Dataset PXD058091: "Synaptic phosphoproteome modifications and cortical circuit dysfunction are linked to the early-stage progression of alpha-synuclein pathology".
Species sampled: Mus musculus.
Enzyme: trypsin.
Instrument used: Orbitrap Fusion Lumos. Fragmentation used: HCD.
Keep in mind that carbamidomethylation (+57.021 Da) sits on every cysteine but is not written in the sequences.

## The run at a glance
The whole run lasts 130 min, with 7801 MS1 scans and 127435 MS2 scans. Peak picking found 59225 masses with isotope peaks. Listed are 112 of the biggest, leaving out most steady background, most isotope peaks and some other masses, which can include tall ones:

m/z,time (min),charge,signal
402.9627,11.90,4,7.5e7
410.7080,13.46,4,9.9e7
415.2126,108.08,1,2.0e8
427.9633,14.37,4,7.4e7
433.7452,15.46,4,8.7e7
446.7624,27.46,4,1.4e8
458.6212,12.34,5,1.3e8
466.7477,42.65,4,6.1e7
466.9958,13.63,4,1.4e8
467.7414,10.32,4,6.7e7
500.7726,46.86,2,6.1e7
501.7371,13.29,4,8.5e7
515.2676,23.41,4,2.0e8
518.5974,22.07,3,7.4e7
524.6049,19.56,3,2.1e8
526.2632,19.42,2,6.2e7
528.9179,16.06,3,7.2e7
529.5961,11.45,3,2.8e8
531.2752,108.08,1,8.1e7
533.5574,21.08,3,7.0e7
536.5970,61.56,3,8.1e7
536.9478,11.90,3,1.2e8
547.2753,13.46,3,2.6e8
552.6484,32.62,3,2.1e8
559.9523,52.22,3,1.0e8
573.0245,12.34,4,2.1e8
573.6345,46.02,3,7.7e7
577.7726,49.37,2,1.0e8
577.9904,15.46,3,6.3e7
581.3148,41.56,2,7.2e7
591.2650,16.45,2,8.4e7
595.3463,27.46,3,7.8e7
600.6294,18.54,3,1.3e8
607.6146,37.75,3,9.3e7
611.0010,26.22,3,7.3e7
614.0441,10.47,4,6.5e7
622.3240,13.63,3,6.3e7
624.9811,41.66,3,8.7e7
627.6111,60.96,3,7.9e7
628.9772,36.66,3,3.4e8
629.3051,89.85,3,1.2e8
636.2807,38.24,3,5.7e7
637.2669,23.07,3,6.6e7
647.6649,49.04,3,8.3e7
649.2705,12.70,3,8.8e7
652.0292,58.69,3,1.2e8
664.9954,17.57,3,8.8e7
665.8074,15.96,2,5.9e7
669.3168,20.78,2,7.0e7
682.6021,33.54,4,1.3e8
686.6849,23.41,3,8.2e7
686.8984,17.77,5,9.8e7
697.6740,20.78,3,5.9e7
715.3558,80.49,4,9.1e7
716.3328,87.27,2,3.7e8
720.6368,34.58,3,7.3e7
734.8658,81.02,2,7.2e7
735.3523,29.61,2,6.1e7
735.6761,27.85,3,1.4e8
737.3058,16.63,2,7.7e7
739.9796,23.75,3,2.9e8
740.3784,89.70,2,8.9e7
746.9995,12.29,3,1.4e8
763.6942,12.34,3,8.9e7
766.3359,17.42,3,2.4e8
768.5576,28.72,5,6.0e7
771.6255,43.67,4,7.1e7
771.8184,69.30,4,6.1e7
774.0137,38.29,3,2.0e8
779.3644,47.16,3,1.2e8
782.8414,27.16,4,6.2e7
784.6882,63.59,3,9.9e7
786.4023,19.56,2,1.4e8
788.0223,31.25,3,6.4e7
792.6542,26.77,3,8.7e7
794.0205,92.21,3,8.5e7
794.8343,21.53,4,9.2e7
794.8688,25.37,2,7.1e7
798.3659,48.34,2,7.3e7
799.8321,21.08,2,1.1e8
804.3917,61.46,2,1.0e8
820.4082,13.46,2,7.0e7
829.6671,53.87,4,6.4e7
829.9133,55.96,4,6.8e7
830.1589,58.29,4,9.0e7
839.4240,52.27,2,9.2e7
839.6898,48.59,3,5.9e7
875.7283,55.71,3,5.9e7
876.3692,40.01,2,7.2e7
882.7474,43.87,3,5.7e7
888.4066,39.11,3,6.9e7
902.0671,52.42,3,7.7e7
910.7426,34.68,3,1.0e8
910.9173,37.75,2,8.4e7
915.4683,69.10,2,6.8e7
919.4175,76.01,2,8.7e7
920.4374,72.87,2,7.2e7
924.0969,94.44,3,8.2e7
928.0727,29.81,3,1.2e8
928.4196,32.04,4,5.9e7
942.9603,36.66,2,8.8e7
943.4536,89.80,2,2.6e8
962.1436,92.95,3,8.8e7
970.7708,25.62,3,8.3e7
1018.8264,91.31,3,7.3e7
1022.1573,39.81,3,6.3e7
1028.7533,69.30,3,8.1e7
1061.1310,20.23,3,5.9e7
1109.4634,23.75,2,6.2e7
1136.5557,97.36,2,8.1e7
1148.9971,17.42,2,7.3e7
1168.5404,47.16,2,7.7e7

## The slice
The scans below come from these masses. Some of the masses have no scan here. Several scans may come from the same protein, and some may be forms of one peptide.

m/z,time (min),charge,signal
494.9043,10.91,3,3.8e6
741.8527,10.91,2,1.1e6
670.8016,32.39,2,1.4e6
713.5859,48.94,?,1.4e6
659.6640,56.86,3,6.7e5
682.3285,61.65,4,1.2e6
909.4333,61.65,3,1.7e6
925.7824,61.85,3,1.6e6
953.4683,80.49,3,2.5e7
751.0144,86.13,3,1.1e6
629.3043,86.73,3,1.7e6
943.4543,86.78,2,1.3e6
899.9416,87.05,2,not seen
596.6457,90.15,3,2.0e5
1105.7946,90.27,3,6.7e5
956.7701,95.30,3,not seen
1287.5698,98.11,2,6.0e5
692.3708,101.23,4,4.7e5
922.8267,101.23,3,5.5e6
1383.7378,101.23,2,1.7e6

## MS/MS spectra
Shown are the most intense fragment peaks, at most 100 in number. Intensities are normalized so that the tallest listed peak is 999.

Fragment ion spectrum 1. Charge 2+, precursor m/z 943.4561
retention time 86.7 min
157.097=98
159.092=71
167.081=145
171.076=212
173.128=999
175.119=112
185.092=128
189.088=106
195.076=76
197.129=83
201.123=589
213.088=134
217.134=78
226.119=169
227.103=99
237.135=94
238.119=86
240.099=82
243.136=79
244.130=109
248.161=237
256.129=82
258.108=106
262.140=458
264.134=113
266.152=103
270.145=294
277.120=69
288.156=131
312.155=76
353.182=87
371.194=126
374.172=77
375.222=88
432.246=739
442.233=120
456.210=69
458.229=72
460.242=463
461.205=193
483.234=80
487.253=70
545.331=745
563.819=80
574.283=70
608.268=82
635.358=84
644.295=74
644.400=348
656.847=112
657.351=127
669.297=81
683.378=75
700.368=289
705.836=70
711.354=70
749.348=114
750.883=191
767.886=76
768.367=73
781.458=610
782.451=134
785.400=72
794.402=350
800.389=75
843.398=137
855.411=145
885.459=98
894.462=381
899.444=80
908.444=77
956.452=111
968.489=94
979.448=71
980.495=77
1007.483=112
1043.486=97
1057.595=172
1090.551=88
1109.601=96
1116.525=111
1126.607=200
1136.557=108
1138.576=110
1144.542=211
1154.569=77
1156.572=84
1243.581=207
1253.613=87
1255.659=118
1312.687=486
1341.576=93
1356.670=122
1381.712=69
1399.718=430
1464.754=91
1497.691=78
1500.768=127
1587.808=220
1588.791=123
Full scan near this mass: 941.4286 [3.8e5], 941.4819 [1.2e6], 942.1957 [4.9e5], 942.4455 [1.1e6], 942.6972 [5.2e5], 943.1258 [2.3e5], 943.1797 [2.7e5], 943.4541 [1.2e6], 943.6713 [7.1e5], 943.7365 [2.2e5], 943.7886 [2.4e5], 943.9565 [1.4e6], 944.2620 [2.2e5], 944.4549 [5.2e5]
Identified fragments:
mz,ion
173.128,a2
545.331,y5
432.246,y4
781.458,y7
201.123,b2
1312.687,y12-H3PO4
262.140,y2
1399.718,y13-H3PO4
894.462,prec-H3PO4++
794.402,y15-H3PO4++
644.400,y6
270.145,b3-H2O
700.368,y13-H3PO4++
1587.808,y15-H3PO4
171.076,int. ST-H2O
1144.542,b11-H3PO4
1243.581,b12-H3PO4
750.883,y14-H3PO4++
1057.595,y9
843.398,y15++
288.156,b3
1500.768,y14-H3PO4
657.351,y12-H3PO4++ 13C
371.194,b4-H2O
1356.670,b13-H3PO4
1255.659,y11-H3PO4
749.348,y13++
656.847,y12-H3PO4++
1007.483,b10-H3PO4
244.130,y2-H2O
189.088,int. ST
237.135,int. HV
1341.576,b12
375.222,y3
563.819,y10-H3PO4++
1497.691,y13
644.295,b7-H2O
458.229,b5-H2O
705.836,y12++
Shortlist:
1. SLSTSGES[+79.9663]LYHVLGLDK (confidence 99%)

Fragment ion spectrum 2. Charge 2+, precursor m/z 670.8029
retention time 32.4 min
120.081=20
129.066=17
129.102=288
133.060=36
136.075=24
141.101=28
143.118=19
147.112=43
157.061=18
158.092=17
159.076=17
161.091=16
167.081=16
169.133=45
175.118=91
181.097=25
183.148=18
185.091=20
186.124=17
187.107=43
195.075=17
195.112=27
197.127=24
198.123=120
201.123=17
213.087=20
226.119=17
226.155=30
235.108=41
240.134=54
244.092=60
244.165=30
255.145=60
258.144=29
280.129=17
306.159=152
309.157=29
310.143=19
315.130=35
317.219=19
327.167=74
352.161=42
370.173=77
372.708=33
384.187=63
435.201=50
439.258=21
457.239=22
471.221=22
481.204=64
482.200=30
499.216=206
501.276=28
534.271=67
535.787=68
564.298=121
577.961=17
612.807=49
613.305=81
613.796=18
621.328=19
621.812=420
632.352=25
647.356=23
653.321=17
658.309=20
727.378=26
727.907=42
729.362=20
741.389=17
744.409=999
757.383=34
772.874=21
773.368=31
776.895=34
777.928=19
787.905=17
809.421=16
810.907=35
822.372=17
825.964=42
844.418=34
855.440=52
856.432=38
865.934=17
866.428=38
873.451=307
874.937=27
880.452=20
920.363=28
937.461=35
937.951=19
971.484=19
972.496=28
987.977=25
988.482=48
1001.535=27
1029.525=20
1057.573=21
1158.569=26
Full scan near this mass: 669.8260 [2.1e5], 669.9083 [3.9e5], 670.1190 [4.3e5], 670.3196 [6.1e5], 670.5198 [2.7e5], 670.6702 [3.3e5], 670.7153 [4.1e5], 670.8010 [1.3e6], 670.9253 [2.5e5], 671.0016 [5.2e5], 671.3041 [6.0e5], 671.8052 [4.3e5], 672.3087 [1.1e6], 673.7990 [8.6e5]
Identified fragments:
mz,ion
744.409,y6
621.812,prec-H3PO4++
873.451,y7
499.216,b5-H3PO4
306.159,y2
564.298,y10-H3PO4++
175.118,y1
370.173,b4-H3PO4
535.787,y9-H3PO4++
534.271,y4
240.134,int. KE-H2O
855.440,y7-H2O
435.201,y3
937.461,b9-H3PO4
372.708,y6++
258.144,int. KE
501.276,y8++
727.378,y6-NH3
647.356,y5
439.258,int. EPIV
158.092,y1-NH3
Shortlist:
1. DGS[+79.9663]KEPIVEMR (confidence 99%)

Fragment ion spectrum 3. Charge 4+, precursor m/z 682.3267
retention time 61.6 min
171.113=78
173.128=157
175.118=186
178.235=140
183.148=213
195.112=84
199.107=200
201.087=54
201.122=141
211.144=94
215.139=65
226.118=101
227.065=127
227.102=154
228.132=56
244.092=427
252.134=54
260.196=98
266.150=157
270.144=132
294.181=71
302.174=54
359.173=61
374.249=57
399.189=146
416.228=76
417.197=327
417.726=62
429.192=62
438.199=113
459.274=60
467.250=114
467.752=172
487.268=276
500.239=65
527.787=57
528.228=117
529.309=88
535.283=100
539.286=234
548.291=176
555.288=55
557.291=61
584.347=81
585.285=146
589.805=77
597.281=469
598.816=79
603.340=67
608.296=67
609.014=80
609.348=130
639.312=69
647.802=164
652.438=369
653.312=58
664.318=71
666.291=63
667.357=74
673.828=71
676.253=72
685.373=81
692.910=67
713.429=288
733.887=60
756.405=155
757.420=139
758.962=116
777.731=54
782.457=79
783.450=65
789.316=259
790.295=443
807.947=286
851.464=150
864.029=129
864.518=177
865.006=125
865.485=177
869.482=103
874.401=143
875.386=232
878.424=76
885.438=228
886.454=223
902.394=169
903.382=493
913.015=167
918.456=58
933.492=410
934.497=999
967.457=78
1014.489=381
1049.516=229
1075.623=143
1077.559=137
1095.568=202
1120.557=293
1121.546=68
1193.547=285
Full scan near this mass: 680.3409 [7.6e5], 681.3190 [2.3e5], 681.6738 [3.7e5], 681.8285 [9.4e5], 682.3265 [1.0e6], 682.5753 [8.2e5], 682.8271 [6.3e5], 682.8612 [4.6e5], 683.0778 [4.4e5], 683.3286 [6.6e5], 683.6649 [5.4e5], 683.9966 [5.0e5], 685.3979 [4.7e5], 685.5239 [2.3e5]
Identified fragments:
mz,ion
597.281,y10++
1014.489,b9
713.429,y6
1193.547,y10
487.268,b4
885.438,b8
1095.568,y10-H3PO4
175.118,y1
548.291,y10-H3PO4++
647.802,y11++
756.405,b7
399.189,int. PTAE
270.144,int. PTA
528.228,int. PTAEE
869.482,y8-H3PO4
685.373,b6
782.457,y7-H3PO4
598.816,y11-H3PO4++
967.457,y8
667.357,b6-H2O
359.173,int. MQV
459.274,a4
374.249,y3
252.134,int. PTA-H2O
Shortlist:
1. KMQVPTAEEMSSLTPESS[+79.9663]PELAKR (confidence 90%)
2. KMQVPTAEEMSSLTPES[+79.9663]SPELAKR (confidence 10%)
The site of the modification is ambiguous.

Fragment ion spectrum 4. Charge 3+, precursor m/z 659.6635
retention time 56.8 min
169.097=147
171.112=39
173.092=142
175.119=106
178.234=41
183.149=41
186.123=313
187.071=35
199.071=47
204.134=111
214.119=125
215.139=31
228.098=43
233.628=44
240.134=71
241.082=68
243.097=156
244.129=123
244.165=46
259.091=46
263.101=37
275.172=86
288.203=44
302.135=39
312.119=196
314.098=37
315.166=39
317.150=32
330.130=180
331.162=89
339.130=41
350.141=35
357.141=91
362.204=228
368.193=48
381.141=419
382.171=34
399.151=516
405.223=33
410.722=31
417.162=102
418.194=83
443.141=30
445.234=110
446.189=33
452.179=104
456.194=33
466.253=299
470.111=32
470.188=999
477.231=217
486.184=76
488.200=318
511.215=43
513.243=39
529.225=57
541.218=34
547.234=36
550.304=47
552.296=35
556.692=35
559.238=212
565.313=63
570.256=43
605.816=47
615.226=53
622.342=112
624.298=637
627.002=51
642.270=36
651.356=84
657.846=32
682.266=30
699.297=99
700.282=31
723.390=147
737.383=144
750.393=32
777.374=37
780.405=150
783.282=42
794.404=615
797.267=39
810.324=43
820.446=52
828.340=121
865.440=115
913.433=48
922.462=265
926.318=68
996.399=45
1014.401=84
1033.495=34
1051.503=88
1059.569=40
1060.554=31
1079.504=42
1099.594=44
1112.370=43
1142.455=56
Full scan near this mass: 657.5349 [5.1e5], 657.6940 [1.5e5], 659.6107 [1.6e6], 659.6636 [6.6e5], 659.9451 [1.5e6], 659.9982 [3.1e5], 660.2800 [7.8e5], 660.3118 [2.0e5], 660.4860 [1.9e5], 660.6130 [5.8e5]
Identified fragments:
mz,ion
466.253,y4
362.204,y7++
780.405,b7
723.390,y7
169.097,b2
622.342,y6
445.234,y9-H3PO4++
175.119,y1
651.356,b6
565.313,y5
820.446,y8
627.002,prec-H3PO4+++
550.304,y11-H3PO4++
233.628,y4++
1099.594,y11-H3PO4
1059.569,b10-H3PO4
552.296,b5
405.223,b4
657.846,b13-H3PO4++
410.722,y8++
Shortlist:
1. APVHFVEPLS[+79.9663]PTGVPGHR (confidence 99%)

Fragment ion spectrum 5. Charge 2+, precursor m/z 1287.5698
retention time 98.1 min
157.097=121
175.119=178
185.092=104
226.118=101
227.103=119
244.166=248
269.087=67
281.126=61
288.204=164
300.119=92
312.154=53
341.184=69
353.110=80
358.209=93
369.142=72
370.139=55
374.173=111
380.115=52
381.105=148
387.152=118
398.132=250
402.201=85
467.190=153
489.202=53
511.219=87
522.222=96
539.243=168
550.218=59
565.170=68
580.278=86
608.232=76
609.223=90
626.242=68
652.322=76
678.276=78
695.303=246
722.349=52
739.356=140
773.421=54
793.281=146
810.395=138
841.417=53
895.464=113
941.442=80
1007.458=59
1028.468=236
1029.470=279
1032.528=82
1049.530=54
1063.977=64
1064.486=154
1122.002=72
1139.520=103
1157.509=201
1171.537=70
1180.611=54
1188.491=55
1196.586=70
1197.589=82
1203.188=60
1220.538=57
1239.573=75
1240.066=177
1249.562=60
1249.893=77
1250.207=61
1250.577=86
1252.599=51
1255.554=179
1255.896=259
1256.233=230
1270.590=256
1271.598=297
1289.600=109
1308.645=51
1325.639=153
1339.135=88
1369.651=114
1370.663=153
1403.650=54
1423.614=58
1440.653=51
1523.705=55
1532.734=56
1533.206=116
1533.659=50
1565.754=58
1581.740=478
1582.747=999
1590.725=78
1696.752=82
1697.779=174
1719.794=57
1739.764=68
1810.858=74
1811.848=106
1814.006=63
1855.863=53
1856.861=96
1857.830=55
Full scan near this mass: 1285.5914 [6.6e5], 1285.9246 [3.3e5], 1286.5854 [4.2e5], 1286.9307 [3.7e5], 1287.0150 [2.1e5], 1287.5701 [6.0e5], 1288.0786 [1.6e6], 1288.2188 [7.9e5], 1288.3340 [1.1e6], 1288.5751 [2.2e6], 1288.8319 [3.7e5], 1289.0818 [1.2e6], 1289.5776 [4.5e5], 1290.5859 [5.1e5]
Identified fragments:
mz,ion
1581.740,y14
1271.598,y11 13C
1029.470,y9 13C
1270.590,y11
1028.468,y9
1157.509,y10
175.119,y1
539.243,y4
1370.663,y12 13C
739.356,y6
810.395,y7
1369.651,y12
1696.752,y15
941.442,y8
652.322,y5
1252.599,y11-H2O
Shortlist:
1. S[+79.9663]LPSNGELDPDVLESMASLGCFR (confidence 60%)
2. SLPS[+79.9663]NGELDPDVLESMASLGCFR (confidence 40%)
The site of the modification is ambiguous.

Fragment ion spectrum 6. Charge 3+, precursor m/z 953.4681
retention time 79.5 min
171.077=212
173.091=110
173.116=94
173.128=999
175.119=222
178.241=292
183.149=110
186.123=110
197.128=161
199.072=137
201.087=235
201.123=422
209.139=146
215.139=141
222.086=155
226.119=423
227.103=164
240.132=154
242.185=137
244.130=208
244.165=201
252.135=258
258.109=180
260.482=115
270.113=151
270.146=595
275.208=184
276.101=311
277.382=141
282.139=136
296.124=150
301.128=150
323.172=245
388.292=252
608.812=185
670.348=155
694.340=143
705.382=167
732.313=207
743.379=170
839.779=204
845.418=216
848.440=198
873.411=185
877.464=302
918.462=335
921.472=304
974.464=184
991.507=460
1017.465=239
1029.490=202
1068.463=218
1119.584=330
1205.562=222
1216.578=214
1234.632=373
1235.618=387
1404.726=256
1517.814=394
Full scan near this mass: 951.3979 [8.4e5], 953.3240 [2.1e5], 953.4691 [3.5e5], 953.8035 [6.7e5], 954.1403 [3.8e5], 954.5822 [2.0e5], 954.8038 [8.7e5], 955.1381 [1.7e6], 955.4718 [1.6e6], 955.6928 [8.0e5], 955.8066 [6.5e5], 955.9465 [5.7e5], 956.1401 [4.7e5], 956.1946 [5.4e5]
Identified fragments:
mz,ion
173.128,a2
270.146,b3-H2O
991.507,y9
201.123,b2
1517.814,y14
1235.618,y22++
1234.632,y11
1119.584,y10
877.464,y8
1404.726,y13
388.292,y3
608.812,y11-H2O++
275.208,y2
974.464,y9-NH3
705.382,y6
Shortlist:
1. SLSTSGES[+79.9663]LYHVLGLDKNATSDDIKK (confidence 25%)
2. SLS[+79.9663]TSGESLYHVLGLDKNATSDDIKK (confidence 20%)
3. SLSTSGESLY[+79.9663]HVLGLDKNATSDDIKK (confidence 20%)
4. SLSTS[+79.9663]GESLYHVLGLDKNATSDDIKK (confidence 15%)
5. anything else (confidence 20%)
The site of the modification is ambiguous.

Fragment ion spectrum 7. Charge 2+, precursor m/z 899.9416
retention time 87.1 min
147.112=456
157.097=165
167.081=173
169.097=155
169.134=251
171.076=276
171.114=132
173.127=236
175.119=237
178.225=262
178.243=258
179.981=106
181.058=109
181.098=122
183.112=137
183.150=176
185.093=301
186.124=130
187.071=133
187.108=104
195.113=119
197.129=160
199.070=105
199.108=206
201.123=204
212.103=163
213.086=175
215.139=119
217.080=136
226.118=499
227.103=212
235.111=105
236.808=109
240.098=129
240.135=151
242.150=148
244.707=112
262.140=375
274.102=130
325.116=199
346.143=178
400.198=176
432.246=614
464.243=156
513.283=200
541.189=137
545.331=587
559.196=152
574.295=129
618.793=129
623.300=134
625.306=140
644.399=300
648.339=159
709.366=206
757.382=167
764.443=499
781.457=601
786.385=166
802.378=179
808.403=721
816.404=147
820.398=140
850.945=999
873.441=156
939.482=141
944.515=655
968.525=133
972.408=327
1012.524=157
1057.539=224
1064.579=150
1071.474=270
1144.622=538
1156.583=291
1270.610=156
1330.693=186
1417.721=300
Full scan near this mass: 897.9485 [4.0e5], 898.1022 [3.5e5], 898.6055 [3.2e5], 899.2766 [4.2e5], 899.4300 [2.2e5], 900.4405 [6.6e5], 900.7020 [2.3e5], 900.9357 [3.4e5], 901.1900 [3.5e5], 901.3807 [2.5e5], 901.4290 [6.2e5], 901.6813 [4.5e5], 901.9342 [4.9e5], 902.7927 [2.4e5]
Relative to scan 1, the neutral mass is about 87.03 Da lighter. The peaks in common include scan 1's y2, y4, y5, y6 and y7. Shifted by that mass: scan 1's b3 to 201.123 (b2 here).
Identified fragments:
mz,ion
850.945,prec-H3PO4++
944.515,y8
432.246,y4
781.457,y7
545.331,y5
1144.622,y10
764.443,y7-NH3
147.112,y1
262.140,y2
644.399,y6
1417.721,y13
1156.583,b11-H3PO4
173.127,a2
709.366,y13++
201.123,b2
513.283,int. LYHV
1330.693,y12
400.198,int. YHV
757.382,b8-H3PO4
464.243,y8-NH3++
183.112,b2-H2O
217.080,int. ES
187.071,int. GE
171.114,int. LG
274.102,int. SGE
199.070,int. ES-H2O
Shortlist:
1. LST[+79.9663]SGESLYHVLGLDK (confidence 55%)
2. LS[+79.9663]TSGESLYHVLGLDK (confidence 45%)
The site of the modification is ambiguous.

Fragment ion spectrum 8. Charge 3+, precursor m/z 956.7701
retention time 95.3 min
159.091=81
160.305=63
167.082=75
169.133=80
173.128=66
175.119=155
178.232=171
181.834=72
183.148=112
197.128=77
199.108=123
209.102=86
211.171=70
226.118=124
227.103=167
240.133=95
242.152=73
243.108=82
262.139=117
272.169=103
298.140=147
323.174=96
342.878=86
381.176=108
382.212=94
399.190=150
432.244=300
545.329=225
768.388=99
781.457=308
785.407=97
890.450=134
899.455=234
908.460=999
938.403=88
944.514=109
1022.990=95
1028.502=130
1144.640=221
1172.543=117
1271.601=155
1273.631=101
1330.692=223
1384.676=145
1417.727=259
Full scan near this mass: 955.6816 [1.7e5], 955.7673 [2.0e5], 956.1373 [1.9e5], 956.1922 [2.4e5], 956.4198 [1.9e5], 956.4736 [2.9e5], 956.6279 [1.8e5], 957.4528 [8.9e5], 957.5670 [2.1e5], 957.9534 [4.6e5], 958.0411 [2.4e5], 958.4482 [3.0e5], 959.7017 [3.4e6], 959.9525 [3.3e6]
Identified fragments:
mz,ion
781.457,y7
432.244,y4
1417.727,y13
545.329,y5
1330.692,y12
1144.640,y10
262.139,y2
944.514,y8
Shortlist:
1. M[+15.9949]ADQRQRS[+79.9663]LS[+79.9663]TSGESLYHVLGLDK picked at isotope +1 (confidence 20%)
2. M[+15.9949]ADQRQRS[+79.9663]LSTS[+79.9663]GESLYHVLGLDK picked at isotope +1 (confidence 15%)
3. M[+15.9949]ADQRQRSLS[+79.9663]TS[+79.9663]GESLYHVLGLDK picked at isotope +1 (confidence 15%)
4. M[+15.9949]ADQRQRSLST[+79.9663]S[+79.9663]GESLYHVLGLDK picked at isotope +1 (confidence 10%)
5. anything else (confidence 40%)
The site of the modification is ambiguous.

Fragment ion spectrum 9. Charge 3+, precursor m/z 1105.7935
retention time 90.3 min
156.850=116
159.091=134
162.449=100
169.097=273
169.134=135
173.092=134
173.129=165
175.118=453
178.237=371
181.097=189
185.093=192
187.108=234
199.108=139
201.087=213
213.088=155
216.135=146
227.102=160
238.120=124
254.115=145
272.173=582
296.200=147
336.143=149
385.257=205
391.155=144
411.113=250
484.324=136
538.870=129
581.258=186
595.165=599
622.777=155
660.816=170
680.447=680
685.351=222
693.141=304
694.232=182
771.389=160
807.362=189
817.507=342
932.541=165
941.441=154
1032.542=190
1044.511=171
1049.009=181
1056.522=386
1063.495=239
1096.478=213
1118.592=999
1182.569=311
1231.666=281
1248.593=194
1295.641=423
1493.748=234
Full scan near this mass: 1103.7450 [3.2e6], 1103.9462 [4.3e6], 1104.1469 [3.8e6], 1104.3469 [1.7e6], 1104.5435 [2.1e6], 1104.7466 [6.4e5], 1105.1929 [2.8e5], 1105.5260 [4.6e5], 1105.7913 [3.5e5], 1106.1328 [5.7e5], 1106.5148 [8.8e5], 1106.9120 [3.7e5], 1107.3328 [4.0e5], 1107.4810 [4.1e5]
Identified fragments:
mz,ion
1118.592,y10
680.447,y6
272.173,y2
175.118,y1
817.507,y7
1231.666,y11
1493.748,y13
385.257,y3
932.541,y8
296.200,int. PVV
484.324,y4
Shortlist:
1. QDS[+79.9663]DS[+79.9663]DVVDVEDTEQDFIGEDHPVVIPR (confidence 40%)
2. QDS[+79.9663]DSDVVDVEDT[+79.9663]EQDFIGEDHPVVIPR (confidence 25%)
3. QDSDS[+79.9663]DVVDVEDT[+79.9663]EQDFIGEDHPVVIPR (confidence 25%)
The site of the modification is ambiguous.

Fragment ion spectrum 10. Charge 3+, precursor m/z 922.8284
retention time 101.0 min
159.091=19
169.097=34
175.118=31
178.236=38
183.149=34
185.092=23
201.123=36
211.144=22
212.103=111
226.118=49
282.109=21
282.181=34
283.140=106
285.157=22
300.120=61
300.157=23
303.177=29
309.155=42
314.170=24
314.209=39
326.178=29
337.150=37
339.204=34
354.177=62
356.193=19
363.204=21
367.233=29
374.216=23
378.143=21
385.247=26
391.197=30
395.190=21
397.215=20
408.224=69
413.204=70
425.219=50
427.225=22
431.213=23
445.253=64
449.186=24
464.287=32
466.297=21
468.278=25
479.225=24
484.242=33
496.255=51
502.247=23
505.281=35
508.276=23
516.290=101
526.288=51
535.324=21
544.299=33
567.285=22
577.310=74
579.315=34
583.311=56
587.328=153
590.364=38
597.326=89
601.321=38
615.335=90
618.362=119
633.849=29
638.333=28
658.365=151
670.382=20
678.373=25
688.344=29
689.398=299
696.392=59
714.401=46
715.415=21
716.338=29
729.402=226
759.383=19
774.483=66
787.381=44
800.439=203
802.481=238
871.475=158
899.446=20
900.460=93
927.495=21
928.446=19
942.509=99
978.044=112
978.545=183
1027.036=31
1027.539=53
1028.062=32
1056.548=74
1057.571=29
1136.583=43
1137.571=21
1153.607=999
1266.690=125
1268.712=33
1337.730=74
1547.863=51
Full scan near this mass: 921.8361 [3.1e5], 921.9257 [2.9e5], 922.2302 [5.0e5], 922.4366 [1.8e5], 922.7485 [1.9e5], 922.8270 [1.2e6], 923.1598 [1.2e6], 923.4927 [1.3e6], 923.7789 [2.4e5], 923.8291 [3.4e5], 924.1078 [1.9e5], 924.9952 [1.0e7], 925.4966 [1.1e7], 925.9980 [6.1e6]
Identified fragments:
mz,ion
1153.607,y14
729.402,y9
800.439,y10
978.545,y23-H3PO4++ 13C
871.475,y11
587.328,y7
658.365,y8
1266.690,y15
978.044,y23-H3PO4++
212.103,int. PN
283.140,int. PNA
516.290,y6
942.509,y12
615.335,b6
597.326,b6-H2O
1337.730,y16
1056.548,y13
577.310,y14++
413.204,b4-H2O
445.253,y5
354.177,int. PNAA
300.120,b3-H2O
696.392,b7-H2O
1027.539,y23++ 13C
526.288,b5-H2O
496.255,int. PNAAAA
1547.863,y18
226.118,int. PGA
714.401,b7
1136.583,y14-NH3
314.209,int. SLL
201.123,int. SL
282.181,int. PLA
183.149,int. PL-CO
339.204,int. PGAL
544.299,b5
175.118,y1
1027.036,y23++
633.849,y15++
303.177,y3
385.247,int. SLLA
431.213,b4
374.216,y4
285.157,int. AAAA
211.144,int. PL
378.143,int. LS[+79.9663]P
Shortlist:
1. ETSLLAVPGALS[+79.9663]PLAIPNAAAAAAAAAAGR (confidence 99%)

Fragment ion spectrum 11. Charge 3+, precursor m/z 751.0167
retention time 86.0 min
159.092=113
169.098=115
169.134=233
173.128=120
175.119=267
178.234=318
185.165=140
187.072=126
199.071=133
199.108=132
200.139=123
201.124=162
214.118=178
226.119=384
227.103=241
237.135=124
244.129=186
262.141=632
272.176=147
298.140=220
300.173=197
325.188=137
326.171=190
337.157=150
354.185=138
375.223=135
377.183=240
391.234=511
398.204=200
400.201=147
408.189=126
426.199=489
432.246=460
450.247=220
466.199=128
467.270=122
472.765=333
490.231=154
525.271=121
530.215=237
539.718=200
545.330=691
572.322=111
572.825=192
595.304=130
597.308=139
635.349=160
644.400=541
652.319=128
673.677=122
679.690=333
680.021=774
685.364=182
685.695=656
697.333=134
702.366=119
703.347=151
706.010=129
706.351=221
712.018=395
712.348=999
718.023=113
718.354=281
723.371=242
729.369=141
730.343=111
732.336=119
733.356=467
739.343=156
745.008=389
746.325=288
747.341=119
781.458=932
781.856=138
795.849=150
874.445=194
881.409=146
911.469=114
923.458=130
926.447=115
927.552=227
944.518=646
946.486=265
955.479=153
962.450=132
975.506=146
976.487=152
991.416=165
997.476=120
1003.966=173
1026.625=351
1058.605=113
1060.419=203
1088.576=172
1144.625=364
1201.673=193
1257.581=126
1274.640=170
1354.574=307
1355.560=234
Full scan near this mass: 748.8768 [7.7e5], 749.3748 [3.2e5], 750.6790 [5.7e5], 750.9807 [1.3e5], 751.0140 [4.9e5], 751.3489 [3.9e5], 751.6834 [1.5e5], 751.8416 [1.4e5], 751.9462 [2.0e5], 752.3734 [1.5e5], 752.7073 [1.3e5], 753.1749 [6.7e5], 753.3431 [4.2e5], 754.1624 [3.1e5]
Identified fragments:
mz,ion
781.458,y7
545.330,y5
944.518,y8
262.141,y2
644.400,y6
391.234,y7++
432.246,y4
745.008,prec-NH3+++
1144.625,y10
472.765,y8++
718.354,prec-H3PO4+++ 13C
572.825,y10++
244.129,y2-H2O
400.201,int. YHV
354.185,b3-H2O
375.223,y3
467.270,b4-H2O
718.023,prec-H3PO4+++
572.322,b5
Shortlist:
1. QRSLST[+79.9663]S[+79.9663]GESLYHVLGLDK picked at isotope +1 (confidence 30%)
2. QRS[+79.9663]LS[+79.9663]TSGESLYHVLGLDK picked at isotope +1 (confidence 20%)
3. QRS[+79.9663]LSTS[+79.9663]GESLYHVLGLDK picked at isotope +1 (confidence 15%)
4. QRS[+79.9663]LST[+79.9663]SGESLYHVLGLDK picked at isotope +1 (confidence 15%)
5. anything else (confidence 20%)
The site of the modification is ambiguous.

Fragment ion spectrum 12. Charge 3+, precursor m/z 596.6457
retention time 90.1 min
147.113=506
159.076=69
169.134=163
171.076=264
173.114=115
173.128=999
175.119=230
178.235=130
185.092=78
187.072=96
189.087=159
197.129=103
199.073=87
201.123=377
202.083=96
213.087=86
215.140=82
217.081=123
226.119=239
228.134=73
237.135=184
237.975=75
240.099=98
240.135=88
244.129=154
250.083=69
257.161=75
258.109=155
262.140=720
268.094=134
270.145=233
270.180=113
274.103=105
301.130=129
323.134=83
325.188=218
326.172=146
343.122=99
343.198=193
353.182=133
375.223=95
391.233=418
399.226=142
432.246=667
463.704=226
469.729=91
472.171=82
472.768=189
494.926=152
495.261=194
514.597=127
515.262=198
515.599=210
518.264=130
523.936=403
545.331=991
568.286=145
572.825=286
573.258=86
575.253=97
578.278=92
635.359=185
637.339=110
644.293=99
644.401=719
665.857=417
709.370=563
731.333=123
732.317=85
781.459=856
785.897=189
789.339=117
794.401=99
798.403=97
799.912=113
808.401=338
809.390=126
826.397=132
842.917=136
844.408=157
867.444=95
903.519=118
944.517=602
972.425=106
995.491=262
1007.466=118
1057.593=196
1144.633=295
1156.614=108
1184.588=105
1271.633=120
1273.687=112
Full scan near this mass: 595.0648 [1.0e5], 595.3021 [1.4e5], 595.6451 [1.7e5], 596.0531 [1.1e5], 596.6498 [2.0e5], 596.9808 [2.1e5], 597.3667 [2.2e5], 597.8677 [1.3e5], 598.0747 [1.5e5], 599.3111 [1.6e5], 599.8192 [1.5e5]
Relative to scan 1, this peptide measures about 97.98 Da lighter. Shared peaks include that scan's b2, y2, y3, y4, y5, y6, y7 and y9. Moved by the same mass, divided by the ion's charge: that scan's y15++ to 794.401.
Identified fragments:
mz,ion
173.128,a2
545.331,y5
781.459,y7
262.140,y2
644.401,y6
432.246,y4
944.517,y8
709.370,y13++
147.113,y1
391.233,y7++
665.857,y12++
201.123,b2
1144.633,y10
572.825,y10++
171.076,int. S[-18.0106]T
270.145,b3
1057.593,y9
785.897,y15-NH3++
472.768,y8++
237.135,int. HV
189.087,int. TS
844.408,b9
258.109,int. S[-18.0106]TS
244.129,y2-H2O
399.226,int. LGLD
353.182,b4-H2O
826.397,b9-H2O
301.130,int. YH
217.081,int. ES
731.333,b8
1007.466,b10
270.180,int. VLG
1273.687,y11
637.339,y11++
274.103,int. SGE
644.293,b7
794.401,y15++
240.099,int. S[-18.0106]TS-H2O
187.072,int. GE
375.223,y3
199.073,int. ES-H2O
159.076,int. GE-CO
Shortlist:
1. SLS[-18.0106]TSGESLYHVLGLDK (confidence 50%)
2. SLST[-18.0106]SGESLYHVLGLDK (confidence 40%)
The site of the modification is ambiguous.

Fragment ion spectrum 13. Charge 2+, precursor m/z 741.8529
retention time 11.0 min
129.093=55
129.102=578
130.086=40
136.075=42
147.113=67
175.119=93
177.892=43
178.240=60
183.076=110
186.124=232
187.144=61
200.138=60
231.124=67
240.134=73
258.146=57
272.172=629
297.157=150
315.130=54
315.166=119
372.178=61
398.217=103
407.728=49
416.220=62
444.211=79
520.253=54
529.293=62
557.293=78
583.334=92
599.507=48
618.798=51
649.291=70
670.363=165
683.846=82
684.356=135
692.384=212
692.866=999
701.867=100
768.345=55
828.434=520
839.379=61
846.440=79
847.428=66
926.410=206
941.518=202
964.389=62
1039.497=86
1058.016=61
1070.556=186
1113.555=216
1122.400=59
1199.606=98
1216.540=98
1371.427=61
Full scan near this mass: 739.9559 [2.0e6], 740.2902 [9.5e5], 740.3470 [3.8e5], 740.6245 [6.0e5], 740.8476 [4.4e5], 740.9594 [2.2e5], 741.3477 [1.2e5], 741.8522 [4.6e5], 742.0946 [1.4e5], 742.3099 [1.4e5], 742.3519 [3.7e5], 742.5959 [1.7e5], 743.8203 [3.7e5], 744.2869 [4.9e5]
Identified fragments:
mz,ion
692.866,prec-H3PO4++
272.172,y2
828.434,y9-H3PO4
186.124,b2
1113.555,b12-H3PO4
926.410,y9
941.518,y10-H3PO4
1070.556,y11-H3PO4
670.363,y7-H3PO4
297.157,b3-H2O
315.166,b3
398.217,y4-H3PO4
1199.606,y12-H3PO4
175.119,y1
583.334,y6-H3PO4
1039.497,y10
444.211,b4
557.293,b5
240.134,int. KE-H2O
649.291,y12++
839.379,y8
372.178,int. EEL
258.146,int. KE
768.345,y7
520.253,y10++
Shortlist:
1. GKEELSASGKGS[+79.9663]PR (confidence 99%)

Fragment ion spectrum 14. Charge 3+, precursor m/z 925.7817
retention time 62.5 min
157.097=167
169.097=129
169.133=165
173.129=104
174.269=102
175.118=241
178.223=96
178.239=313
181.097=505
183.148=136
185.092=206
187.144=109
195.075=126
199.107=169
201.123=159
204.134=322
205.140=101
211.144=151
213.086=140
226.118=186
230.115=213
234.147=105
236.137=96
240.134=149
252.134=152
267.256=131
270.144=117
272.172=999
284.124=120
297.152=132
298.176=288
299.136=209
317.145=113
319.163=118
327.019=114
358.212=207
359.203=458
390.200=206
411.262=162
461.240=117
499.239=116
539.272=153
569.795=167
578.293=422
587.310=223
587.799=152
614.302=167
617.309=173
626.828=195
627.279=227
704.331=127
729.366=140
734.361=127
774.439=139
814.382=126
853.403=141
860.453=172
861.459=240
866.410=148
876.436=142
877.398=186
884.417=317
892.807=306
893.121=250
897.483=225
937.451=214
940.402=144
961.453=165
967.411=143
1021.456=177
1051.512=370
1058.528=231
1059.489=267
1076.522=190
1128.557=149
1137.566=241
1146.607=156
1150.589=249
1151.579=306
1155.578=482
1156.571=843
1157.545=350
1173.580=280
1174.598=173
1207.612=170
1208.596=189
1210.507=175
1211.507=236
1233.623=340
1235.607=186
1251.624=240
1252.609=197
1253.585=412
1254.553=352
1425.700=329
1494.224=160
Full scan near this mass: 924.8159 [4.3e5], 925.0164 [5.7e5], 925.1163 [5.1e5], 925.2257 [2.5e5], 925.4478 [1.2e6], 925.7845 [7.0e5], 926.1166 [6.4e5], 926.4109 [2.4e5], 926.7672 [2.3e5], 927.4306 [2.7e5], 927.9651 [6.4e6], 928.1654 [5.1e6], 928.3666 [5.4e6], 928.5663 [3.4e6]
Identified fragments:
mz,ion
272.172,y2
1155.578,y10-H3PO4
359.203,y3
578.293,y10-H3PO4++
1051.512,b11
1233.623,b13-H2O
298.176,b3
1059.489,y19++
1150.589,b12
175.118,y1
1251.624,b13
1058.528,y9-H3PO4
627.279,y10++
185.092,b2
617.309,b13-H2O++
157.097,a2
411.262,b4
252.134,int. PTA-H2O
853.403,y15-NH3++
704.331,y12-H2O++
270.144,int. PTA
Shortlist:
1. SPLLSASHSGNVTPTAPPYLQES[+79.9663]SPR picked at isotope +2 (confidence 50%)
2. SPLLSASHSGNVTPTAPPYLQESS[+79.9663]PR picked at isotope +2 (confidence 40%)
The site of the modification is ambiguous.

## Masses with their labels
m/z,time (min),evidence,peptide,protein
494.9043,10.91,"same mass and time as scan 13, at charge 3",GKEELSASGKGS[+79.9663]PR,Aifm3
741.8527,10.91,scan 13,GKEELSASGKGS[+79.9663]PR,Aifm3
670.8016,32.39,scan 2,DGS[+79.9663]KEPIVEMR,Ncam2
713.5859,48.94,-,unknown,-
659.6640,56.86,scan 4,APVHFVEPLS[+79.9663]PTGVPGHR,Camsap1
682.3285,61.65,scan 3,KMQVPTAEEMSSLTPESS[+79.9663]PELAKR (site uncertain),Brsk1
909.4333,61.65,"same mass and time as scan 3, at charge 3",KMQVPTAEEMSSLTPESS[+79.9663]PELAKR (site uncertain),Brsk1
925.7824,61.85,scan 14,SPLLSASHSGNVTPTAPPYLQES[+79.9663]SPR picked at isotope +2 (site uncertain),Pip4p2
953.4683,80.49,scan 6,SLSTSGES[+79.9663]LYHVLGLDKNATSDDIKK (only a guess),"Dnajc5, if the peptide is right"
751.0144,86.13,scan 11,QRSLST[+79.9663]S[+79.9663]GESLYHVLGLDK picked at isotope +1 (site uncertain),Dnajc5
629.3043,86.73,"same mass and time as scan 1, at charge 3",SLSTSGES[+79.9663]LYHVLGLDK,Dnajc5
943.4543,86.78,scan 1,SLSTSGES[+79.9663]LYHVLGLDK,Dnajc5
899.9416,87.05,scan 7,LST[+79.9663]SGESLYHVLGLDK (site uncertain),Dnajc5
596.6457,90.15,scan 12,SLS[-18.0106]TSGESLYHVLGLDK (site uncertain),Dnajc5
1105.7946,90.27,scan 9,QDS[+79.9663]DS[+79.9663]DVVDVEDTEQDFIGEDHPVVIPR (site uncertain),Camsap1
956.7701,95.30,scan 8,M[+15.9949]ADQRQRS[+79.9663]LS[+79.9663]TSGESLYHVLGLDK picked at isotope +1 (only a guess),"Dnajc5, if the peptide is right"
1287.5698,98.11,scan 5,S[+79.9663]LPSNGELDPDVLESMASLGCFR (site uncertain),Brsk1
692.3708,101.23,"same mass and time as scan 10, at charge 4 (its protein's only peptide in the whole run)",ETSLLAVPGALS[+79.9663]PLAIPNAAAAAAAAAAGR,Ptbp2 (rests on one peptide)
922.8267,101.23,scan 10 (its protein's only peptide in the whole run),ETSLLAVPGALS[+79.9663]PLAIPNAAAAAAAAAAGR,Ptbp2 (rests on one peptide)
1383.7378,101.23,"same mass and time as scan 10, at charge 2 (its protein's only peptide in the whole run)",ETSLLAVPGALS[+79.9663]PLAIPNAAAAAAAAAAGR,Ptbp2 (rests on one peptide)

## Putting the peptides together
- Scans 1, 7, 11 and 12: 3 peptides of DnaJ homolog subfamily C member 5 (Dnajc5, P60904). These scans cover residues 6-24 of its 198 residues. Scans 6 and 8 may belong here too.
- Scans 3 and 5: 2 peptides of Serine/threonine-protein kinase BRSK1 (Brsk1, Q5RJI5). These scans cover residues 308-330 and 570-593 of its 778 residues.
- Scans 4 and 9: 2 peptides of Calmodulin-regulated spectrin-associated protein 1 (Camsap1, A2AHC3). These scans cover residues 732-759 and 1060-1077 of its 1581 residues.